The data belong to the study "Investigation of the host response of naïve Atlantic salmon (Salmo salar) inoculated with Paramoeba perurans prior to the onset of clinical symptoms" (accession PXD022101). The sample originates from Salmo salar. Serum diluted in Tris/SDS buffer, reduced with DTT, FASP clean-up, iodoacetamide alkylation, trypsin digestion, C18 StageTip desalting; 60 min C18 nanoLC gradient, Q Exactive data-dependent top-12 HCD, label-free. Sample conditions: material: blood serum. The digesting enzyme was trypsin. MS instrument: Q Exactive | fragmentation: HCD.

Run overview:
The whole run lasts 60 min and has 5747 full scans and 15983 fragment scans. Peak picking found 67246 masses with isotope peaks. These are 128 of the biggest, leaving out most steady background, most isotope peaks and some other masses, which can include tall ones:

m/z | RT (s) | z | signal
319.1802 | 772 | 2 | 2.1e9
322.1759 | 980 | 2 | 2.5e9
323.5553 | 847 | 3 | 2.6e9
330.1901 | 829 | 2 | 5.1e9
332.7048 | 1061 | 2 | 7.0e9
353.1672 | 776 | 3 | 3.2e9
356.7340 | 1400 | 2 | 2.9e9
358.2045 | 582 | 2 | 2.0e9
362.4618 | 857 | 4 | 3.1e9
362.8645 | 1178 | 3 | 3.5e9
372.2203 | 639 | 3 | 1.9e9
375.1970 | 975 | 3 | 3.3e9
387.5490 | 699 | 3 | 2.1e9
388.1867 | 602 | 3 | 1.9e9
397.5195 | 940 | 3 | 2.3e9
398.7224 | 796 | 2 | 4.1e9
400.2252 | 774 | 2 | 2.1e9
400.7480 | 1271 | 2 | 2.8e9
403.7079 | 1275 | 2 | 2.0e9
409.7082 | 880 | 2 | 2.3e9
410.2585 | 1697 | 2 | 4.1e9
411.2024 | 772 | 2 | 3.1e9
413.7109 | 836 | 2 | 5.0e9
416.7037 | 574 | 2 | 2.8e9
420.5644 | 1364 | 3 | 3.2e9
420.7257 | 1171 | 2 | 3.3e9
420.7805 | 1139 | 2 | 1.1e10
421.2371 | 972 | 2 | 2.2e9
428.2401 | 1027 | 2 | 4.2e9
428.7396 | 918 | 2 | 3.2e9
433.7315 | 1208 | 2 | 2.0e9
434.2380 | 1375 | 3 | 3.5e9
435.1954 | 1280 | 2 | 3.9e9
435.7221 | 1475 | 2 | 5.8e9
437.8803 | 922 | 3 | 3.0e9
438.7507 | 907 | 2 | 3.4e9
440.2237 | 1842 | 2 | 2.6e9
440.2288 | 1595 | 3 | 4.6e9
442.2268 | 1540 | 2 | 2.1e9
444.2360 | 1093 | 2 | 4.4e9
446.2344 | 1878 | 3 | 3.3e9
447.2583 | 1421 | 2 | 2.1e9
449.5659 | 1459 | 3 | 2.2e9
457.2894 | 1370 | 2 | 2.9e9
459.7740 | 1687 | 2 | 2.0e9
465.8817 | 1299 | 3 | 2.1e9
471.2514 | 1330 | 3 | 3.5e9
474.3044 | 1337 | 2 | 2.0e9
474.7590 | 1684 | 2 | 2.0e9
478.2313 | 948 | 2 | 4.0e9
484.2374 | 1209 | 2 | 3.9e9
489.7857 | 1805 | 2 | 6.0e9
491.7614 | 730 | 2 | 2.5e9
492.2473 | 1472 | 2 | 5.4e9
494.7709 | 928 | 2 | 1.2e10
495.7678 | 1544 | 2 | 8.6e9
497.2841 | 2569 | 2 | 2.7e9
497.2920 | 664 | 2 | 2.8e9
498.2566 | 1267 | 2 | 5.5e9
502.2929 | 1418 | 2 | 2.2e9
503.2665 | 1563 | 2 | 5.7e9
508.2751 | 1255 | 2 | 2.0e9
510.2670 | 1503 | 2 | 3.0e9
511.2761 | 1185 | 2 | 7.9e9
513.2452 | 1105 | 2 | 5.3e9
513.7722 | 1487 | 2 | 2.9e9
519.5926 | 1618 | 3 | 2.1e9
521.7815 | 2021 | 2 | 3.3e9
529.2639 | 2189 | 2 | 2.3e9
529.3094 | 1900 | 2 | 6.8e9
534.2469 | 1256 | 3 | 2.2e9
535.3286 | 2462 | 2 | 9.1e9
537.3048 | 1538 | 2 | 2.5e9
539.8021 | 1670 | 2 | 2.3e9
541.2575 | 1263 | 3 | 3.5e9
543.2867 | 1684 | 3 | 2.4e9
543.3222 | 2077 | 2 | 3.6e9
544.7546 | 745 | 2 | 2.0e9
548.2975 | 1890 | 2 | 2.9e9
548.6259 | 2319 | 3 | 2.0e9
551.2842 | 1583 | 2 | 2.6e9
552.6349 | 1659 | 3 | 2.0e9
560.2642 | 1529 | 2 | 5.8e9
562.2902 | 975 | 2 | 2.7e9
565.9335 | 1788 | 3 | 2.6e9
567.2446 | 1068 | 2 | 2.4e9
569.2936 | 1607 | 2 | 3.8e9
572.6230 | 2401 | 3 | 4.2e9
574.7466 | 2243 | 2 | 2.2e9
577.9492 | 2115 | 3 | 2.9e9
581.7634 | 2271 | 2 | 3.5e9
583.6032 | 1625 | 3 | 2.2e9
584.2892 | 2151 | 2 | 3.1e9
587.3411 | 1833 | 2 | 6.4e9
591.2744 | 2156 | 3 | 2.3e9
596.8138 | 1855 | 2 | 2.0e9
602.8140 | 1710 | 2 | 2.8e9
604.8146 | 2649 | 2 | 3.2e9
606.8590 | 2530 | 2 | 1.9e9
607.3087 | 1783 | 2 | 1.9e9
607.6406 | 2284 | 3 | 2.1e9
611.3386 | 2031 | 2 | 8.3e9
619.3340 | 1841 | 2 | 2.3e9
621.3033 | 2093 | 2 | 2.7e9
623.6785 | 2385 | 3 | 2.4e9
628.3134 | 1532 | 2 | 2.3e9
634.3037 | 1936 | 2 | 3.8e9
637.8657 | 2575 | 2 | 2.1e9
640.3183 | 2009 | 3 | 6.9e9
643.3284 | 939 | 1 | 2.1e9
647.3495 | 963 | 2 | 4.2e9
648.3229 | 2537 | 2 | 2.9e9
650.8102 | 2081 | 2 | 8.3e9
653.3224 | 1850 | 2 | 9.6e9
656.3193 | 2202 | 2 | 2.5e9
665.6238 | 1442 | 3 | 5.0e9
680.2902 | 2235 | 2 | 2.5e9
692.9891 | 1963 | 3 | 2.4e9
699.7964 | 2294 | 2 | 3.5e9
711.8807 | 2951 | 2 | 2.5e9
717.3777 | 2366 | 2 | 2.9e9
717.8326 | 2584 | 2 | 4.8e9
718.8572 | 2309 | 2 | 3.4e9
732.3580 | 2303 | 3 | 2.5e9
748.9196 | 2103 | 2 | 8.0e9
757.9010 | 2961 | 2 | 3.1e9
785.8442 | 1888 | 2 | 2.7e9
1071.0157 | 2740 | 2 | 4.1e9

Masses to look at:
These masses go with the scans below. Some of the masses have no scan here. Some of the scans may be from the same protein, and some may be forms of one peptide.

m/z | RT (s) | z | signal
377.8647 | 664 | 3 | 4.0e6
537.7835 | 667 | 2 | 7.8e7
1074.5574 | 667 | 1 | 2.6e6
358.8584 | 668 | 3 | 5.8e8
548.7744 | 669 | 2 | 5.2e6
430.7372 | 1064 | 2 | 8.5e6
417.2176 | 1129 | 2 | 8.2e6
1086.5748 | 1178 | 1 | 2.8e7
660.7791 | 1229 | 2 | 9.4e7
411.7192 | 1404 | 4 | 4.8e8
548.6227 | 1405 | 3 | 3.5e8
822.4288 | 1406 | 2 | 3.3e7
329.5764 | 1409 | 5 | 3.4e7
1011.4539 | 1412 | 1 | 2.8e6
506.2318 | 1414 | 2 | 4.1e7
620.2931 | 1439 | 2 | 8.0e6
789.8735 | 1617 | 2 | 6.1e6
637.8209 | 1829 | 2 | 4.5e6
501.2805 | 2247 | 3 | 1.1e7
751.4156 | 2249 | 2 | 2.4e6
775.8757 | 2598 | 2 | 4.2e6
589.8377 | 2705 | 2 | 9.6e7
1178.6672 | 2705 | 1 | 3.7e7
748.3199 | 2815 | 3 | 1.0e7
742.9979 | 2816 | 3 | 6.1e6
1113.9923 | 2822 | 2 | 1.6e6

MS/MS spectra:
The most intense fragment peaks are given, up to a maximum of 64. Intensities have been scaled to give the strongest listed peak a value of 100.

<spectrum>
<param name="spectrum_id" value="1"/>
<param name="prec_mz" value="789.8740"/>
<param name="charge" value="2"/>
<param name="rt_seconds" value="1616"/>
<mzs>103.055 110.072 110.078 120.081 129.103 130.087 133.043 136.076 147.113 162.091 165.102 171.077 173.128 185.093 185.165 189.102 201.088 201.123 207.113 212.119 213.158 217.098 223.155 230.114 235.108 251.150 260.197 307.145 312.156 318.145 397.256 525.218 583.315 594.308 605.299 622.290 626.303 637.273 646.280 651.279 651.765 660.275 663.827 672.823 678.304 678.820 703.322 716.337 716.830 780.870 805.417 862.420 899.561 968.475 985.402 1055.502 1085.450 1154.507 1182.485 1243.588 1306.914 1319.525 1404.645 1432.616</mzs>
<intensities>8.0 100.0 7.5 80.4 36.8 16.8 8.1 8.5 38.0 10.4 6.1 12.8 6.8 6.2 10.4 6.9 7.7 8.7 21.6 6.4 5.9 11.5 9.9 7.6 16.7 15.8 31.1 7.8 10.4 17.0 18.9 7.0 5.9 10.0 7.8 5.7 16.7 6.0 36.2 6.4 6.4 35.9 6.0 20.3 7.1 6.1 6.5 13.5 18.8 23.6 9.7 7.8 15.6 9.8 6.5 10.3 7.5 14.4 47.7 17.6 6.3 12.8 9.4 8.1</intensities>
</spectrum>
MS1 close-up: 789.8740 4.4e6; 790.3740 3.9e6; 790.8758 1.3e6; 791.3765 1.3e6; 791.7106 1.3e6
What each peak is: 110.07 -> immonium H; 120.08 -> immonium F; 129.10 -> y1-H2O+; 130.09 -> y1-NH3+; 136.08 -> immonium Y; 147.11 -> y1+; 173.13 -> SL-CO internal; 201.12 -> SL internal; 207.11 -> a2+; 217.10 -> b2-H2O+; 223.16 -> HL-CO internal; 235.11 -> b2+; 251.15 -> HL internal; 260.20 -> y2+; 318.15 -> b3-H2O+; 397.26 -> y3+; 605.30 -> y5+; 622.29 -> y11++; 651.28 -> b12-H2O++; 660.28 -> b12++; 663.83 -> y12-H2O++; 672.82 -> y12++; 716.34 -> y13++; 716.83 -> b13++; 780.87 -> precursor-H2O++; 805.42 -> y7+; 968.48 -> y8+; 1055.50 -> y9+; 1182.49 -> b11+; 1243.59 -> y11+; 1432.62 -> b13+
Call: FSTSTSYSLGEHLK with a sodium ion in place of a proton (+21.982 Da); the site is not settled
Conf.: 0.90

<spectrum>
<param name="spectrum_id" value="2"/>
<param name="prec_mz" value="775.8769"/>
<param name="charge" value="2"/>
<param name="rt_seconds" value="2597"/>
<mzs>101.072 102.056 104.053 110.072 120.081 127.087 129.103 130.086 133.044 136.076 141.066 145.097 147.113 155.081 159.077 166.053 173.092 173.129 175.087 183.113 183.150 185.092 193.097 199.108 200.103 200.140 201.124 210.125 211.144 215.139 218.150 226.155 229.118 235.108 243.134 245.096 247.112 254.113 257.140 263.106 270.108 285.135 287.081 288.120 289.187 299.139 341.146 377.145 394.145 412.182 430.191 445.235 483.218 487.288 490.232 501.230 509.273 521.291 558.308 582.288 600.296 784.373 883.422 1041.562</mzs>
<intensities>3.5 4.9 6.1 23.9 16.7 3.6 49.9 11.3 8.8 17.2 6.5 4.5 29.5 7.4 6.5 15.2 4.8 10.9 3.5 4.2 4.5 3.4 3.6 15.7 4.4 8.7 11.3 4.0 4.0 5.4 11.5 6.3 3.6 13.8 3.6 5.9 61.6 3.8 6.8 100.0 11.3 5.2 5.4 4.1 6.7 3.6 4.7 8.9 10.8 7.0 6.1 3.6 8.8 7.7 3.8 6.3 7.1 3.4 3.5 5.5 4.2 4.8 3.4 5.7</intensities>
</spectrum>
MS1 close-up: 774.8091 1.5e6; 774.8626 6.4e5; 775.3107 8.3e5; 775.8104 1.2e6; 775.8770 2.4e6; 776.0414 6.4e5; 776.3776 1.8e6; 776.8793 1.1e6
What each peak is: 102.06 -> immonium E; 104.05 -> immonium M; 141.07 -> b2-H2O+; 159.08 -> b2+; 166.05 -> y1+; 199.11 -> y2-CH4SO+; 245.10 -> y2-H2O+; 263.11 -> y2+; 270.11 -> b3-H2O+; 288.12 -> b3+; 341.15 -> b4-H2O+; 394.15 -> y3+; 412.18 -> b5-H2O+; 430.19 -> b5+; 483.22 -> b6-H2O+; 501.23 -> b6+; 582.29 -> b7-H2O+; 600.30 -> b7+; 784.37 -> b9-H2O+
Call: GTEAAAVTTIEIMPM(ox)
Conf.: 0.95

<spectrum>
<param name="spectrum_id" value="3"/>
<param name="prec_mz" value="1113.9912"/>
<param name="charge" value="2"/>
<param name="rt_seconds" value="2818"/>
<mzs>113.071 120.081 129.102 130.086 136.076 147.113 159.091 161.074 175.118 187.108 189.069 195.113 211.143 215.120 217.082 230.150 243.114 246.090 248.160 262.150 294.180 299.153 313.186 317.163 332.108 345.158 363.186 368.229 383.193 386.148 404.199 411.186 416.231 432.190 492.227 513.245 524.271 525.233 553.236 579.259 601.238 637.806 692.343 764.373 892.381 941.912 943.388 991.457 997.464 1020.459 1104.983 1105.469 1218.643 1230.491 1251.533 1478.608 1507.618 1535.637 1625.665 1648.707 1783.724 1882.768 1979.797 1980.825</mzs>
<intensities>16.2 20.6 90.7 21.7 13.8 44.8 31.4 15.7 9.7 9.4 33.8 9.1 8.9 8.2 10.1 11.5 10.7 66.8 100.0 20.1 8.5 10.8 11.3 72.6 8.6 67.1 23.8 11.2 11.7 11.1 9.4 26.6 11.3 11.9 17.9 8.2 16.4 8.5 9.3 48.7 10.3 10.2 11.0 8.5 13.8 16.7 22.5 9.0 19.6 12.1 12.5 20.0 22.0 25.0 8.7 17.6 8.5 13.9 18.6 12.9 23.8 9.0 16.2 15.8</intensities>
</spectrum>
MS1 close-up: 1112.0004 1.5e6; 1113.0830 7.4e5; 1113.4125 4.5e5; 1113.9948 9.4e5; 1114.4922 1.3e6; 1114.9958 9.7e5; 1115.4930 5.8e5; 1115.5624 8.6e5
What each peak is: 120.08 -> immonium F; 129.10 -> y1-H2O+; 130.09 -> y1-NH3+; 147.11 -> y1+; 161.07 -> a2+; 187.11 -> VS internal; 189.07 -> b2+; 217.08 -> SE internal; 230.15 -> y2-H2O+; 246.09 -> b3+; 248.16 -> y2+; 317.16 -> a4+; 332.11 -> SED internal; 345.16 -> b4+; 363.19 -> y3+; 492.23 -> y4+; 513.25 -> b6-H2O+; 579.26 -> y5+; 692.34 -> y6+; 892.38 -> y17++; 941.91 -> y18++; 943.39 -> b10+; 991.46 -> y19++; 997.46 -> y9+; 1104.98 -> precursor-H2O++; 1105.47 -> precursor-NH3++; 1230.49 -> b13+; 1478.61 -> y14+; 1535.64 -> b16+; 1625.67 -> y15+; 1648.71 -> b17+; 1783.72 -> y17+; 1979.80 -> b20+
Call: GMGVVSAFGDTADFSAISEDTK + a sodium ion in place of a proton (+21.982 Da) (site open)
Conf.: 0.90

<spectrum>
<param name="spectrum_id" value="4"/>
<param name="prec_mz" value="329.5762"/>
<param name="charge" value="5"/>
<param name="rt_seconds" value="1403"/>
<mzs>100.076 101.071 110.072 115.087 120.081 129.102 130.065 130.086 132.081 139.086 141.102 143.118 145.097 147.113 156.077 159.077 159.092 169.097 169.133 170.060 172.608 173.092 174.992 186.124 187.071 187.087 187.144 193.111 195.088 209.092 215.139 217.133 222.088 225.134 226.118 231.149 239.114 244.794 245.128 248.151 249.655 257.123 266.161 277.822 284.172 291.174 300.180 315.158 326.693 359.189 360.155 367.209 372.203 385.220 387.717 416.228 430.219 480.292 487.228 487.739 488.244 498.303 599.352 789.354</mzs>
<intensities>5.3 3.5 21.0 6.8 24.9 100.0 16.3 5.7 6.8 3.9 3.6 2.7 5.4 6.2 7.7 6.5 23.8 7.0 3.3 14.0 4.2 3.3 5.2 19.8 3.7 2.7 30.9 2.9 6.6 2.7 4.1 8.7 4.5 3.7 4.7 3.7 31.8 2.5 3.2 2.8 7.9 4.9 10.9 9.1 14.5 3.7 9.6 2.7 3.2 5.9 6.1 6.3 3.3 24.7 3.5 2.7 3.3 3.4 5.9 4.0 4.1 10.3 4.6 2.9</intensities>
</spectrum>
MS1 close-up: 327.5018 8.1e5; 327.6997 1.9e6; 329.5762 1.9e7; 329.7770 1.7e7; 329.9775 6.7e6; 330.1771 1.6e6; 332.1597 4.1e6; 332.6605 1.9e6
What each peak is: 110.07 -> immonium H; 120.08 -> immonium F; 129.10 -> y1-H2O+; 130.09 -> y1-NH3+; 147.11 -> y1+; 159.09 -> immonium W; 169.10 -> b2-NH3+; 186.12 -> b2+; 193.11 -> y3++; 249.66 -> y4++; 266.16 -> y2-H2O+; 284.17 -> y2+; 291.17 -> y5-H2O++; 300.18 -> y5++; 326.69 -> y6-H2O++; 360.16 -> PFD internal; 367.21 -> y3-H2O+; 372.20 -> b3+; 385.22 -> y3+; 480.29 -> y4-H2O+; 487.23 -> b4+; 487.74 -> b8++; 488.24 -> b8++ isotope; 498.30 -> y4+; 599.35 -> y5+
Call: GKWDKPFDATLTHK
Conf.: 0.99

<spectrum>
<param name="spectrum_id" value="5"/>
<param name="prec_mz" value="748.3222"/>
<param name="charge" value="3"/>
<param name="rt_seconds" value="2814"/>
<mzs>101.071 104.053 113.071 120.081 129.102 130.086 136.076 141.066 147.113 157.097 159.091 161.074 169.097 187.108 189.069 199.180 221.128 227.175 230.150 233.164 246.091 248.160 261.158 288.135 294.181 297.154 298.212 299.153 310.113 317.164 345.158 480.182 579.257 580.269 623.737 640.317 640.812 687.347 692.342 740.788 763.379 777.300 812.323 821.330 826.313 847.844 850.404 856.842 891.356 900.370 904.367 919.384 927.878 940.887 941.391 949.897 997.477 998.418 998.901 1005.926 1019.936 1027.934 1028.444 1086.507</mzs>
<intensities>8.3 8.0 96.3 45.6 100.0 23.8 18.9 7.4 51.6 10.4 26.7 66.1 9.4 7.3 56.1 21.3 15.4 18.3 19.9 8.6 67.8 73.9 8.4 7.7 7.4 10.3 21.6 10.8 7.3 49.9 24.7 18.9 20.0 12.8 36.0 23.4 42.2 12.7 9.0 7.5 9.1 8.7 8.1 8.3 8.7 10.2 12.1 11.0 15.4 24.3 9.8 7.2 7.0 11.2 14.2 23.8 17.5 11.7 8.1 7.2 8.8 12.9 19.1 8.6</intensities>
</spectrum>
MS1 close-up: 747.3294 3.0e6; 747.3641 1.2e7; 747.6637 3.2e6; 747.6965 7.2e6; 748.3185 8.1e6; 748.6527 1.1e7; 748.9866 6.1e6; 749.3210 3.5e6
Compared with scan 3, the neutral mass is about 15.98 Da heavier. The peaks in common include scan 3's b2+, b3+, b4+, y1+, y2+, y5+, y6+ and y9+. Moved by the same mass, divided by the ion's charge: that scan's y17++ to 900.37, y18++ to 949.90.
What each peak is: 104.05 -> immonium M; 120.08 -> immonium F; 129.10 -> y1-H2O+; 130.09 -> y1-NH3+; 147.11 -> y1+; 157.10 -> GV internal; 161.07 -> a2+; 169.10 -> VS-H2O internal; 187.11 -> VS internal; 189.07 -> b2+; 230.15 -> y2-H2O+; 246.09 -> b3+; 248.16 -> y2+; 288.14 -> MGV internal; 317.16 -> a4+; 345.16 -> b4+; 579.26 -> y5+; 692.34 -> y6+; 763.38 -> y7+; 812.32 -> y15-H2O++; 821.33 -> y15++; 847.84 -> y16-H2O++; 850.40 -> y8+; 856.84 -> y16++; 891.36 -> y17-H2O++; 900.37 -> y17++; 940.89 -> y18-H2O++; 941.39 -> y18-NH3++; 949.90 -> y18++; 997.48 -> y9+; 1027.93 -> y20++; 1028.44 -> y20++ isotope
Call: GMGVVSAFGDTADFSAISEDTK, carrying a potassium ion in place of a proton (+37.956 Da) at an undetermined site
Conf.: 0.90

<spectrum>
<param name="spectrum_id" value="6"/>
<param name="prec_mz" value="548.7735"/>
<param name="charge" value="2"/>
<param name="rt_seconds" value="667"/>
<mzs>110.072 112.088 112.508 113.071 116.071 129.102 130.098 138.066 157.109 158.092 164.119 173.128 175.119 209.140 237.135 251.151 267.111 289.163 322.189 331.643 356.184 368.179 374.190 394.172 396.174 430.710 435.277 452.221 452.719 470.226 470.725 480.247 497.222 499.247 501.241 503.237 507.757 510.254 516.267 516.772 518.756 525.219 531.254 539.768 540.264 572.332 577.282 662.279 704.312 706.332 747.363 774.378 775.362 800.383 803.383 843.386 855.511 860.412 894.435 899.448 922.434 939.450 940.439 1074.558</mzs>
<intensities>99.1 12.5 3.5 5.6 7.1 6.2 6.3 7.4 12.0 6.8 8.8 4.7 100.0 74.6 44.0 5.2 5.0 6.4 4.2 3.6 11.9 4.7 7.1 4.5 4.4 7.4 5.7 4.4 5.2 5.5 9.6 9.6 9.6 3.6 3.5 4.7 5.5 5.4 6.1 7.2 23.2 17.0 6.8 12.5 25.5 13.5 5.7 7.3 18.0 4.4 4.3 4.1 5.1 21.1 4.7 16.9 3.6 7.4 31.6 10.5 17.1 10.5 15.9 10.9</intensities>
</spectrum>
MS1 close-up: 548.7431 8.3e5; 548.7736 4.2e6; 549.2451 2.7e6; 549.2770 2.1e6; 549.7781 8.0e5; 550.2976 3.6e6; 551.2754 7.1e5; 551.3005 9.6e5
What each peak is: 110.07 -> immonium H; 112.09 -> immonium R-NH3; 157.11 -> y1-H2O+; 158.09 -> y1-NH3+; 175.12 -> y1+; 209.14 -> a2+; 237.14 -> b2+; 251.15 -> HL internal; 322.19 -> y2+; 331.64 -> b5++; 356.18 -> b3-H2O+; 374.19 -> b3+; 430.71 -> y6++; 435.28 -> y3+; 452.72 -> b7-H2O++; 480.25 -> y7++; 497.22 -> a4+; 525.22 -> b4+; 539.77 -> precursor-H2O++; 540.26 -> precursor-NH3++; 572.33 -> y4+; 662.28 -> b5+; 706.33 -> y5-NH3+; 747.36 -> a6+; 775.36 -> b6+; 843.39 -> y6-NH3+; 860.41 -> y6+; 894.44 -> a7+; 922.43 -> b7+
Call: HVHEHLFR, carrying a sodium ion in place of a proton (+21.982 Da) at an undetermined site
Conf.: 0.90

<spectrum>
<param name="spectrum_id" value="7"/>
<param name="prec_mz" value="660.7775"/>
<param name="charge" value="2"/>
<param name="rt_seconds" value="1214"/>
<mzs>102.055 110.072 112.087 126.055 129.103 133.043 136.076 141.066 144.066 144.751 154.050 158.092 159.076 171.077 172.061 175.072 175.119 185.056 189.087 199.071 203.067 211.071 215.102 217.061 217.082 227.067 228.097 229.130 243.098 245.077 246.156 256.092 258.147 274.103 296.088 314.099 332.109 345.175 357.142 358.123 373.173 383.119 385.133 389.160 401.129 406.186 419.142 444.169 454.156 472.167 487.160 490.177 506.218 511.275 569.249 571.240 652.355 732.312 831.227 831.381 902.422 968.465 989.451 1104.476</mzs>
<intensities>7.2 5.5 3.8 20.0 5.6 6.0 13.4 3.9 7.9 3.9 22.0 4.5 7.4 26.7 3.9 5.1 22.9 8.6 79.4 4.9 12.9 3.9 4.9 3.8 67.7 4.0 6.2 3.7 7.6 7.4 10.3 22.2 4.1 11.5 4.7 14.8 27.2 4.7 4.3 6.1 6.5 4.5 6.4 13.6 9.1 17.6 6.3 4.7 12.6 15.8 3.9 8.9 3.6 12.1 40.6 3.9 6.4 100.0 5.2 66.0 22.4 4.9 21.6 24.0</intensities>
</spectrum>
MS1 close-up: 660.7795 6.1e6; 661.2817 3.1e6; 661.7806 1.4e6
What each peak is: none
Call: none found

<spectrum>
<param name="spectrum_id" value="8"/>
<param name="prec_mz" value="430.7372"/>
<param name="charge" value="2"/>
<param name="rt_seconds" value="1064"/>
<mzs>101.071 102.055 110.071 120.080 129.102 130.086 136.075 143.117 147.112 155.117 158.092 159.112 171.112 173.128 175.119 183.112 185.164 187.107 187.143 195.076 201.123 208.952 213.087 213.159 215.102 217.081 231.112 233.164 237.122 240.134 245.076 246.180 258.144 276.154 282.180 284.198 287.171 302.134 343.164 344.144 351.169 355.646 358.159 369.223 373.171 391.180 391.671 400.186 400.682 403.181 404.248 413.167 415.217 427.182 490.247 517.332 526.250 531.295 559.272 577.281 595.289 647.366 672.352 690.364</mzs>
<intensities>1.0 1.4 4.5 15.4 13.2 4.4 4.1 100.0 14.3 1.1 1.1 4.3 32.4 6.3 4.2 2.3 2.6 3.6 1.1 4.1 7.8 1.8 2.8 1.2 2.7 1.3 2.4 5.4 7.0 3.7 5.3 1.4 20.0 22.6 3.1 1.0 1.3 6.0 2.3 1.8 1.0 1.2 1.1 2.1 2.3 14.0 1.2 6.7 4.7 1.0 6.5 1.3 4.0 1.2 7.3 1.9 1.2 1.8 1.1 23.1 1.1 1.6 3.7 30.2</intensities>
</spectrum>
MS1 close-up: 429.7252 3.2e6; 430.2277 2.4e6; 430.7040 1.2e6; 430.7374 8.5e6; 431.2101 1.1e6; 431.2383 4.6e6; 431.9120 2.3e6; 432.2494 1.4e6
What each peak is: 102.06 -> immonium E; 129.10 -> y1-H2O+; 130.09 -> y1-NH3+; 143.12 -> a2+; 147.11 -> y1+; 159.11 -> SV-CO internal; 171.11 -> b2+; 173.13 -> LS-CO internal; 183.11 -> LS-H2O internal; 185.16 -> VL-CO internal; 187.11 -> SV internal; 201.12 -> LS internal; 213.16 -> VL internal; 215.10 -> VD internal; 217.08 -> DE-CO internal; 245.08 -> DE internal; 258.14 -> y2-H2O+; 276.15 -> y2+; 284.20 -> b3+; 302.13 -> SVD internal; 344.14 -> VDE internal; 373.17 -> y3-H2O+; 391.18 -> y3+; 415.22 -> LSVD internal; 490.25 -> y4+; 559.27 -> y5-H2O+; 577.28 -> y5+; 672.35 -> y6-H2O+; 690.36 -> y6+
Call: AVLSVDEK
Conf.: 0.99

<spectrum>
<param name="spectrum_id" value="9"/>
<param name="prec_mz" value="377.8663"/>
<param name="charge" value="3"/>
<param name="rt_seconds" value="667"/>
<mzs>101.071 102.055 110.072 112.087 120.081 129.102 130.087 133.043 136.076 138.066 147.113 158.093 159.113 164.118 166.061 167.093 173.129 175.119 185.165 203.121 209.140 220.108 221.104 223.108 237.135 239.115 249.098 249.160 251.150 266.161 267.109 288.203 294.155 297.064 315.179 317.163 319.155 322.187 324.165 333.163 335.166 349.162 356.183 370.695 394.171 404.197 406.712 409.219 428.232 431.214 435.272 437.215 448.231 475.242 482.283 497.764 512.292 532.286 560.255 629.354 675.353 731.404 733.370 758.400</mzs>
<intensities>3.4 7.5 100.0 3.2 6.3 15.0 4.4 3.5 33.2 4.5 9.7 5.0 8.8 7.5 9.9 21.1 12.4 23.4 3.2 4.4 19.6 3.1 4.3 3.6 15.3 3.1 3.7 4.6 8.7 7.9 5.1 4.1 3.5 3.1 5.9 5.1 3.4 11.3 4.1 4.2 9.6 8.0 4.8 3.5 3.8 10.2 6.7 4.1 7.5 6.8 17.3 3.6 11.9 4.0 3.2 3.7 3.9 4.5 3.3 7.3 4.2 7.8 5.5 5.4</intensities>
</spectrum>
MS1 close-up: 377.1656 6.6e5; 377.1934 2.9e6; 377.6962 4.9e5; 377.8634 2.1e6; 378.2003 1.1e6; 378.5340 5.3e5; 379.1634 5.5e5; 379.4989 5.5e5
Relative to scan 6, the neutral mass is about 35.04 Da heavier. The peaks in common include that scan's b2+, y1+, y2+ and y3+. Shifted by that mass, divided by the ion's charge: that scan's b5++ to 349.16, y6++ to 448.23, y7++ to 497.76.
What each peak is: 102.06 -> immonium E; 110.07 -> immonium H; 112.09 -> immonium R-NH3; 120.08 -> immonium F; 158.09 -> y1-NH3+; 175.12 -> y1+; 209.14 -> a2+; 237.14 -> b2+; 239.12 -> HE-CO internal; 249.10 -> HE-H2O internal; 267.11 -> HE internal; 315.18 -> y4++; 322.19 -> y2+; 349.16 -> b5++; 356.18 -> b3-H2O+; 370.70 -> y5-H2O++; 435.27 -> y3+; 437.22 -> EH(cam)L internal; 448.23 -> y6++; 497.76 -> y7++; 560.26 -> VHEH(cam) internal; 629.35 -> y4+; 758.40 -> y5+
Call: HVHEH(cam)LFR
Conf.: 0.75

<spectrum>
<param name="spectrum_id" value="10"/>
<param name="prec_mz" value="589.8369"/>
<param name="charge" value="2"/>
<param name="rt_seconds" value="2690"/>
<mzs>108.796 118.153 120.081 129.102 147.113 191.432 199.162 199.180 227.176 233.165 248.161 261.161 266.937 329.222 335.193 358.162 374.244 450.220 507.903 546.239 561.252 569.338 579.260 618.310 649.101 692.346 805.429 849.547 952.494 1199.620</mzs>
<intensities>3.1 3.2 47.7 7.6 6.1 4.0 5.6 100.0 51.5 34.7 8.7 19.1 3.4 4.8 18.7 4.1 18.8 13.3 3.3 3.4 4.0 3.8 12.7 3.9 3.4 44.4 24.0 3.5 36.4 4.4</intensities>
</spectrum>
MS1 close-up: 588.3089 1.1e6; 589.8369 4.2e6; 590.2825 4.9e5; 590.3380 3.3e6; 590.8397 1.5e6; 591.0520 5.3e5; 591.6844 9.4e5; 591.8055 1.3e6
What each peak is: 120.08 -> immonium F; 129.10 -> y1-H2O+; 147.11 -> y1+; 199.18 -> a2+; 227.18 -> b2+; 233.17 -> LF-CO internal; 248.16 -> y2+; 261.16 -> LF internal; 335.19 -> y3+; 358.16 -> LED internal; 374.24 -> b3+; 450.22 -> y4+; 561.25 -> y5-H2O+; 579.26 -> y5+; 692.35 -> y6+; 805.43 -> y7+; 952.49 -> y8+
Call: LLFILEDSTK
Conf.: 0.99

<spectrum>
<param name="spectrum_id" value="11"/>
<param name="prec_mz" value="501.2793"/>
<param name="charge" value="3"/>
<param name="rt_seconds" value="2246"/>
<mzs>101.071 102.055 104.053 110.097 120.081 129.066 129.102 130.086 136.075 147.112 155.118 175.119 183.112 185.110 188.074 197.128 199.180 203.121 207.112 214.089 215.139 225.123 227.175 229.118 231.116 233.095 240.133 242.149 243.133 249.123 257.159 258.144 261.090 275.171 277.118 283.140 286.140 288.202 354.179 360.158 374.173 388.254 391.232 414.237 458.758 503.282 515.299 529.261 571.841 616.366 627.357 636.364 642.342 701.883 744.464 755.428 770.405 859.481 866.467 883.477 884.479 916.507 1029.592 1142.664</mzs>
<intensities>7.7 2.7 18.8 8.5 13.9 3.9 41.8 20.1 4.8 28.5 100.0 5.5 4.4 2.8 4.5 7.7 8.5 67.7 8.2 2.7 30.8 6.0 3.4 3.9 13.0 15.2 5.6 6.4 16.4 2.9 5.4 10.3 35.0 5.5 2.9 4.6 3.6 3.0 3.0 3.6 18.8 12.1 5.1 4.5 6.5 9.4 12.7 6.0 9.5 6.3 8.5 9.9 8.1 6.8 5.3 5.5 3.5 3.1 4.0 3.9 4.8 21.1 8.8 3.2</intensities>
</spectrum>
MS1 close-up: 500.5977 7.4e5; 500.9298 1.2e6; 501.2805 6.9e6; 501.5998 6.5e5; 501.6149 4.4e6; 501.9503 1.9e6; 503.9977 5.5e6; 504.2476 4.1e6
What each peak is: 101.07 -> immonium Q; 102.06 -> immonium E; 104.05 -> immonium M; 129.10 -> y1-H2O+; 130.09 -> y1-NH3+; 147.11 -> y1+; 203.12 -> a2+; 231.12 -> b2+; 257.16 -> y2-H2O+; 258.14 -> y2-NH3+; 275.17 -> y2+; 286.14 -> LGD internal; 360.16 -> b3+; 374.17 -> MEL internal; 388.25 -> y3+; 458.76 -> y8++; 503.28 -> y4+; 515.30 -> y9++; 571.84 -> y10++; 616.37 -> y5+; 627.36 -> y11-H2O++; 636.36 -> y11++; 701.88 -> y12++; 744.46 -> y6+; 859.48 -> y7+; 916.51 -> y8+; 1029.59 -> y9+
Call: VMELLGDKIDLQK
Conf.: 0.99

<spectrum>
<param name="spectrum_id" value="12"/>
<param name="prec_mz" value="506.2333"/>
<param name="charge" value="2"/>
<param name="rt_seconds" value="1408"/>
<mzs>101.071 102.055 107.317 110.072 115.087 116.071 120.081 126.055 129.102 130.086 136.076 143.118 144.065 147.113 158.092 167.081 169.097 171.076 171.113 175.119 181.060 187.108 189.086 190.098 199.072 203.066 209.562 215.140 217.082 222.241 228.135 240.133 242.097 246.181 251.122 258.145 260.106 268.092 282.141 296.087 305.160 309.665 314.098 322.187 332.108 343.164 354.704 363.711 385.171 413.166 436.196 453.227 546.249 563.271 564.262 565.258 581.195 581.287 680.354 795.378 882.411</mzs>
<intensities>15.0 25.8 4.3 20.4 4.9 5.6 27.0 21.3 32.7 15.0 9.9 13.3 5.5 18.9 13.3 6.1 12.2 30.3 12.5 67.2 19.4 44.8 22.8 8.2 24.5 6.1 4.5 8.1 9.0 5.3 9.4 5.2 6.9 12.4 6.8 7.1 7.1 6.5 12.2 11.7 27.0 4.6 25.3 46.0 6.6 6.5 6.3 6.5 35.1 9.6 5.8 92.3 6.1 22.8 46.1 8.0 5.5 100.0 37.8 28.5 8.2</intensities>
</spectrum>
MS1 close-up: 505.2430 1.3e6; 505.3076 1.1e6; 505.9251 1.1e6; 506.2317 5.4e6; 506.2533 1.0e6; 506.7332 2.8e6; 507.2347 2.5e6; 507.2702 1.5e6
What each peak is: 101.07 -> immonium Q; 102.06 -> a1+; 120.08 -> immonium F; 158.09 -> y1-NH3+; 175.12 -> y1+; 189.09 -> a2+; 199.07 -> b2-H2O+; 203.07 -> SD internal; 217.08 -> b2+; 228.14 -> VQ internal; 260.11 -> QM internal; 305.16 -> y2-NH3+; 314.10 -> b3-H2O+; 322.19 -> y2+; 332.11 -> b3+; 343.16 -> DVQ internal; 413.17 -> b4-H2O+; 453.23 -> y3+; 564.26 -> y4-NH3+; 581.29 -> y4+; 680.35 -> y5+; 795.38 -> y6+; 882.41 -> y7+
Call: ESDVQMFR
Conf.: 0.99

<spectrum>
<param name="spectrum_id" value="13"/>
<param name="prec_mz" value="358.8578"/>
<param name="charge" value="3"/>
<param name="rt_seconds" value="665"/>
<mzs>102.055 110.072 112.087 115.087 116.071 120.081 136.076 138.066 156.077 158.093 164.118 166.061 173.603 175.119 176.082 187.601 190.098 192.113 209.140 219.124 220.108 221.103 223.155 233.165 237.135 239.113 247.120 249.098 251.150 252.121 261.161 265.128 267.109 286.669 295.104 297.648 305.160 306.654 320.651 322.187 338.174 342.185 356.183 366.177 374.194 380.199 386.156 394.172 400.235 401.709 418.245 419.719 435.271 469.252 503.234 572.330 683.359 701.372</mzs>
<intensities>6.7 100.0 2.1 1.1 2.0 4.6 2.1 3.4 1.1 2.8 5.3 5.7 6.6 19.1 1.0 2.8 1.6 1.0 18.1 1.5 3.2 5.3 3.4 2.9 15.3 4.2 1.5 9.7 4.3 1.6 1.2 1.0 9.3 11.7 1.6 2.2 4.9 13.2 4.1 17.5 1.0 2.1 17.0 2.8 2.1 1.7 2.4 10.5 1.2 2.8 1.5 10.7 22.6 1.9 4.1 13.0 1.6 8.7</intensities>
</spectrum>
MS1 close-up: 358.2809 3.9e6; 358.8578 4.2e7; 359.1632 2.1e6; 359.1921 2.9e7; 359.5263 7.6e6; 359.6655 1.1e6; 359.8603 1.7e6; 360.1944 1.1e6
Relative to scan 6, the neutral mass is about 21.98 Da lighter. Shared peaks include scan 6's b2+, b3+, y1+, y2+, y3+ and y4+. Moved by the same mass, divided by the ion's charge: that scan's b4+ to 503.23, b5++ to 320.65, y6++ to 419.72, y7++ to 469.25.
What each peak is: 102.06 -> immonium E; 110.07 -> immonium H; 112.09 -> immonium R-NH3; 120.08 -> immonium F; 158.09 -> y1-NH3+; 175.12 -> y1+; 187.60 -> b3++; 209.14 -> a2+; 219.12 -> b2-H2O+; 223.16 -> HL-CO internal; 233.17 -> LF-CO internal; 237.14 -> b2+; 239.11 -> HE-CO internal; 249.10 -> HE-H2O internal; 251.15 -> HL internal; 252.12 -> b4++; 261.16 -> LF internal; 267.11 -> HE internal; 286.67 -> y4++; 305.16 -> y2-NH3+; 320.65 -> b5++; 322.19 -> y2+; 342.19 -> y5-H2O++; 356.18 -> b3-H2O+; 366.18 -> VHE internal; 374.19 -> b3+; 418.25 -> y3-NH3+; 419.72 -> y6++; 435.27 -> y3+; 469.25 -> y7++; 503.23 -> b4+; 572.33 -> y4+; 683.36 -> y5-H2O+; 701.37 -> y5+
Call: HVHEHLFR
Conf.: 0.99

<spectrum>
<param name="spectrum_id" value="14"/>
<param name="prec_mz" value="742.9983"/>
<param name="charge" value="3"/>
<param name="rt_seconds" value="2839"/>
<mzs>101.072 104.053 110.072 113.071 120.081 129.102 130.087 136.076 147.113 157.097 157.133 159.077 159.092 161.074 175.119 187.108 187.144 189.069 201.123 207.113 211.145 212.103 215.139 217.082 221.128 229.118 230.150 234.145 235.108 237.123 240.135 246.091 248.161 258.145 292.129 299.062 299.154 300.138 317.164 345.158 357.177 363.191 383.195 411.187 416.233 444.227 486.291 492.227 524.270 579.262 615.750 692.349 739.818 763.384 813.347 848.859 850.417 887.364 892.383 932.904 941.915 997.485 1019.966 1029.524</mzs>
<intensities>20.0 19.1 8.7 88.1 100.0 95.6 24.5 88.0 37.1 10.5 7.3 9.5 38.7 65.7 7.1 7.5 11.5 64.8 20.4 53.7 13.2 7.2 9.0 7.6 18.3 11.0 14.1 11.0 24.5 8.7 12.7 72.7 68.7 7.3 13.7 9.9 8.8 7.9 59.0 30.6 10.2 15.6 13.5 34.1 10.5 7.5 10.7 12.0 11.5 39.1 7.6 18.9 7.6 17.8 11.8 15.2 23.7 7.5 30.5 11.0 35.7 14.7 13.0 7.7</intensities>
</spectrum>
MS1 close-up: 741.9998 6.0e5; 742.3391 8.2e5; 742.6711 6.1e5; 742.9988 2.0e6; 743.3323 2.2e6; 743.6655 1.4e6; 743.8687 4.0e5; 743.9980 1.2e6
The same neutral mass as scan 3, at another charge and at about the same time. A modification may sit on another residue here, which would move the fragments between the two sites. The peaks in common include scan 3's y2+, y3+, y4+, y5+, y6+, y9+, y17++ and y18++.
What each peak is: 104.05 -> immonium M; 120.08 -> immonium F; 129.10 -> y1-H2O+; 130.09 -> y1-NH3+; 147.11 -> y1+; 157.10 -> GV internal; 159.08 -> SA internal; 161.07 -> a2+; 187.11 -> VS internal; 189.07 -> b2+; 201.12 -> IS internal; 207.11 -> FS-CO internal; 217.08 -> DT internal; 230.15 -> y2-H2O+; 235.11 -> FS internal; 240.14 -> VSA-H2O internal; 246.09 -> b3+; 248.16 -> y2+; 258.15 -> VSA internal; 317.16 -> a4+; 345.16 -> b4+; 363.19 -> y3+; 416.23 -> a5+; 444.23 -> b5+; 492.23 -> y4+; 579.26 -> y5+; 692.35 -> y6+; 739.82 -> y14++; 763.38 -> y7+; 813.35 -> y15++; 848.86 -> y16++; 850.42 -> y8+; 892.38 -> y17++; 932.90 -> y18-H2O++; 941.92 -> y18++; 997.49 -> y9+; 1019.97 -> y20++
Call: GMGVVSAFGDTADFSAISEDTK with a sodium ion in place of a proton (+21.982 Da) (unlocalised)
Conf.: 0.90

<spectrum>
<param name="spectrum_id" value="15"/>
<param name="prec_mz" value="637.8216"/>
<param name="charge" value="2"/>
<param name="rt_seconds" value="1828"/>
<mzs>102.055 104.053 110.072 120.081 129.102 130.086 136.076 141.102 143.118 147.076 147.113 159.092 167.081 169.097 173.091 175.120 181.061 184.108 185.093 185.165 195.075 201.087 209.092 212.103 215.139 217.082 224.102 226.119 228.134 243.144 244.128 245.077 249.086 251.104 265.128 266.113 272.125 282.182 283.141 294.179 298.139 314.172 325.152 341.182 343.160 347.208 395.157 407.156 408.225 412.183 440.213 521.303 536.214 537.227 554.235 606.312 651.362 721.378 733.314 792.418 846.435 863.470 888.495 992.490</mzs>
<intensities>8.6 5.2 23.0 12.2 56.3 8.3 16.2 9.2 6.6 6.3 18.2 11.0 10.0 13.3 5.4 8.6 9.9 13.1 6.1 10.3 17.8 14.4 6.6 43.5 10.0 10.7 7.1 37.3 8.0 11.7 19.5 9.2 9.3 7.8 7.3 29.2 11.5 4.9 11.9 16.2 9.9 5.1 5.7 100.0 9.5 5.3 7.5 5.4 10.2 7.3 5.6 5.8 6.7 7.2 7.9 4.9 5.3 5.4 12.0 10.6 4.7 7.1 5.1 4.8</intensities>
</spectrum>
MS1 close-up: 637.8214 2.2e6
What each peak is: 102.06 -> immonium E; 120.08 -> immonium F; 184.11 -> a2+; 195.08 -> b2-NH3+; 212.10 -> b2+; 265.13 -> b3-H2O+; 266.11 -> b3-NH3+; 272.13 -> AEA internal; 283.14 -> b3+; 294.18 -> y2+; 298.14 -> PAE internal; 314.17 -> AEI internal; 343.16 -> AEAA internal; 395.16 -> b4-NH3+; 408.23 -> y3+; 412.18 -> b4+; 440.21 -> PAEAA internal; 521.30 -> y4+; 537.23 -> b6-NH3+; 721.38 -> y6+; 792.42 -> y7+; 846.44 -> y8-NH3+; 863.47 -> y8+; 992.49 -> y9+
Call: NPAEAAAEINKF
Conf.: 0.99

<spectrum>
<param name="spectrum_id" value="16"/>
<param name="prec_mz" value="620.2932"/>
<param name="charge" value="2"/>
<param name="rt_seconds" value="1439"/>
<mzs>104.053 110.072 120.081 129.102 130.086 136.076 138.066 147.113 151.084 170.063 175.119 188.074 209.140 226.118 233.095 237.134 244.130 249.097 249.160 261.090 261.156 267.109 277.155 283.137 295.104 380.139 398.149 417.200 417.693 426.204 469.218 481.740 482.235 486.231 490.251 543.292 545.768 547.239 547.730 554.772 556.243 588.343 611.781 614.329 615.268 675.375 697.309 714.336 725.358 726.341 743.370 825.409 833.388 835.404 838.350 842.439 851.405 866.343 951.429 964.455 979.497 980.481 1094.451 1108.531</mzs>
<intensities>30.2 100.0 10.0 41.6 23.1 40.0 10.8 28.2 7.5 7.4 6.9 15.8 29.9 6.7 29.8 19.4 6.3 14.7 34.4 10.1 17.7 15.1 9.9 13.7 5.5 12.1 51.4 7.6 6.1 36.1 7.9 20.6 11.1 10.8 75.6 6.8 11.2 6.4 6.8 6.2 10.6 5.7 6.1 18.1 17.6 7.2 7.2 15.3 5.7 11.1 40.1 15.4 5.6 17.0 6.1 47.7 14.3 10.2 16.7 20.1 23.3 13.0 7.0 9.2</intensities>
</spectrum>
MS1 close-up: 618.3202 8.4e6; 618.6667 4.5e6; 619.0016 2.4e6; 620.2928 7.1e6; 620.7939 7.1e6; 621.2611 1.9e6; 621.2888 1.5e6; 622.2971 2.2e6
What each peak is: none
Call: unassigned

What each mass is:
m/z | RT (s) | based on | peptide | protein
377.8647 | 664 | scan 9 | HVHEH(cam)LFR (uncertain) | Alpha-1-antitrypsin homolog (A0A1S3SAE4), if the peptide is right
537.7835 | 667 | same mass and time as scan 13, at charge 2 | HVHEHLFR | Alpha-1-antitrypsin homolog (A0A1S3SAE4)
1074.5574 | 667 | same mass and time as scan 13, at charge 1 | HVHEHLFR | Alpha-1-antitrypsin homolog (A0A1S3SAE4)
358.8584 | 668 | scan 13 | HVHEHLFR | Alpha-1-antitrypsin homolog (A0A1S3SAE4)
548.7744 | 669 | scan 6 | HVHEHLFR with a sodium ion in place of a proton (+21.982 Da) (unlocalised) | Alpha-1-antitrypsin homolog (A0A1S3SAE4)
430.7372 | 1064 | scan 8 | AVLSVDEK | Alpha-1-antitrypsin homolog (A0A1S3SAE4)
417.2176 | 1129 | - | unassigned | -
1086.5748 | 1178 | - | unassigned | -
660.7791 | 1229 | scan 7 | unassigned | -
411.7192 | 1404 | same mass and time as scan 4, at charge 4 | GKWDKPFDATLTHK | Alpha-1-antitrypsin homolog (A0A1S3SAE4)
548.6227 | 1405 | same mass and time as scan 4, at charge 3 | GKWDKPFDATLTHK | Alpha-1-antitrypsin homolog (A0A1S3SAE4)
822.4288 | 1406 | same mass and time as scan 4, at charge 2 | GKWDKPFDATLTHK | Alpha-1-antitrypsin homolog (A0A1S3SAE4)
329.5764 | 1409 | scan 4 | GKWDKPFDATLTHK | Alpha-1-antitrypsin homolog (A0A1S3SAE4)
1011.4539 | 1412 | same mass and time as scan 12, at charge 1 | ESDVQMFR | apom
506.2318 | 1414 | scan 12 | ESDVQMFR | apom
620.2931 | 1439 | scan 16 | unassigned | -
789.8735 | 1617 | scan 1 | FSTSTSYSLGEHLK with a sodium ion in place of a proton (+21.982 Da); the site is not settled | Alpha-1-antitrypsin homolog (A0A1S3SAE4)
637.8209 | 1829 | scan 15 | NPAEAAAEINKF | Alpha-1-antitrypsin homolog (A0A1S3SAE4)
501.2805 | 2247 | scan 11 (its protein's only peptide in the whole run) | VMELLGDKIDLQK | Apolipoprotein M (A0A1S3M8M8) (rests on one peptide)
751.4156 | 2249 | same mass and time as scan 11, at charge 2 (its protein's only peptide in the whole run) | VMELLGDKIDLQK | Apolipoprotein M (A0A1S3M8M8) (rests on one peptide)
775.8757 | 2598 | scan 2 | GTEAAAVTTIEIMPM(ox) | Alpha-1-antitrypsin homolog (A0A1S3SAE4)
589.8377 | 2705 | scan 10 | LLFILEDSTK | Alpha-1-antitrypsin homolog (A0A1S3SAE4)
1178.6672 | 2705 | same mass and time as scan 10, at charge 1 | LLFILEDSTK | Alpha-1-antitrypsin homolog (A0A1S3SAE4)
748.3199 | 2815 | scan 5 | GMGVVSAFGDTADFSAISEDTK, carrying a potassium ion in place of a proton (+37.956 Da) at an undetermined site | Alpha-1-antitrypsin homolog (A0A1S3SAE4)
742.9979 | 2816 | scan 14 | GMGVVSAFGDTADFSAISEDTK with a sodium ion in place of a proton (+21.982 Da); the site is not settled | Alpha-1-antitrypsin homolog (A0A1S3SAE4)
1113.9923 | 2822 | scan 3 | GMGVVSAFGDTADFSAISEDTK and a sodium ion in place of a proton (+21.982 Da), position not fixed by the fragments | Alpha-1-antitrypsin homolog (A0A1S3SAE4)

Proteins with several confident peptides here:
- Scans 1, 2, 3, 4, 5, 6, 8, 10, 13, 14 and 15: 8 peptides of Alpha-1-antitrypsin homolog (LOC106608112, A0A1S3SAE4). These scans cover residues 181-192, 224-237, 306-313, 323-358, 368-390 and 403-412 of its 426 residues. Scan 9 may belong here too.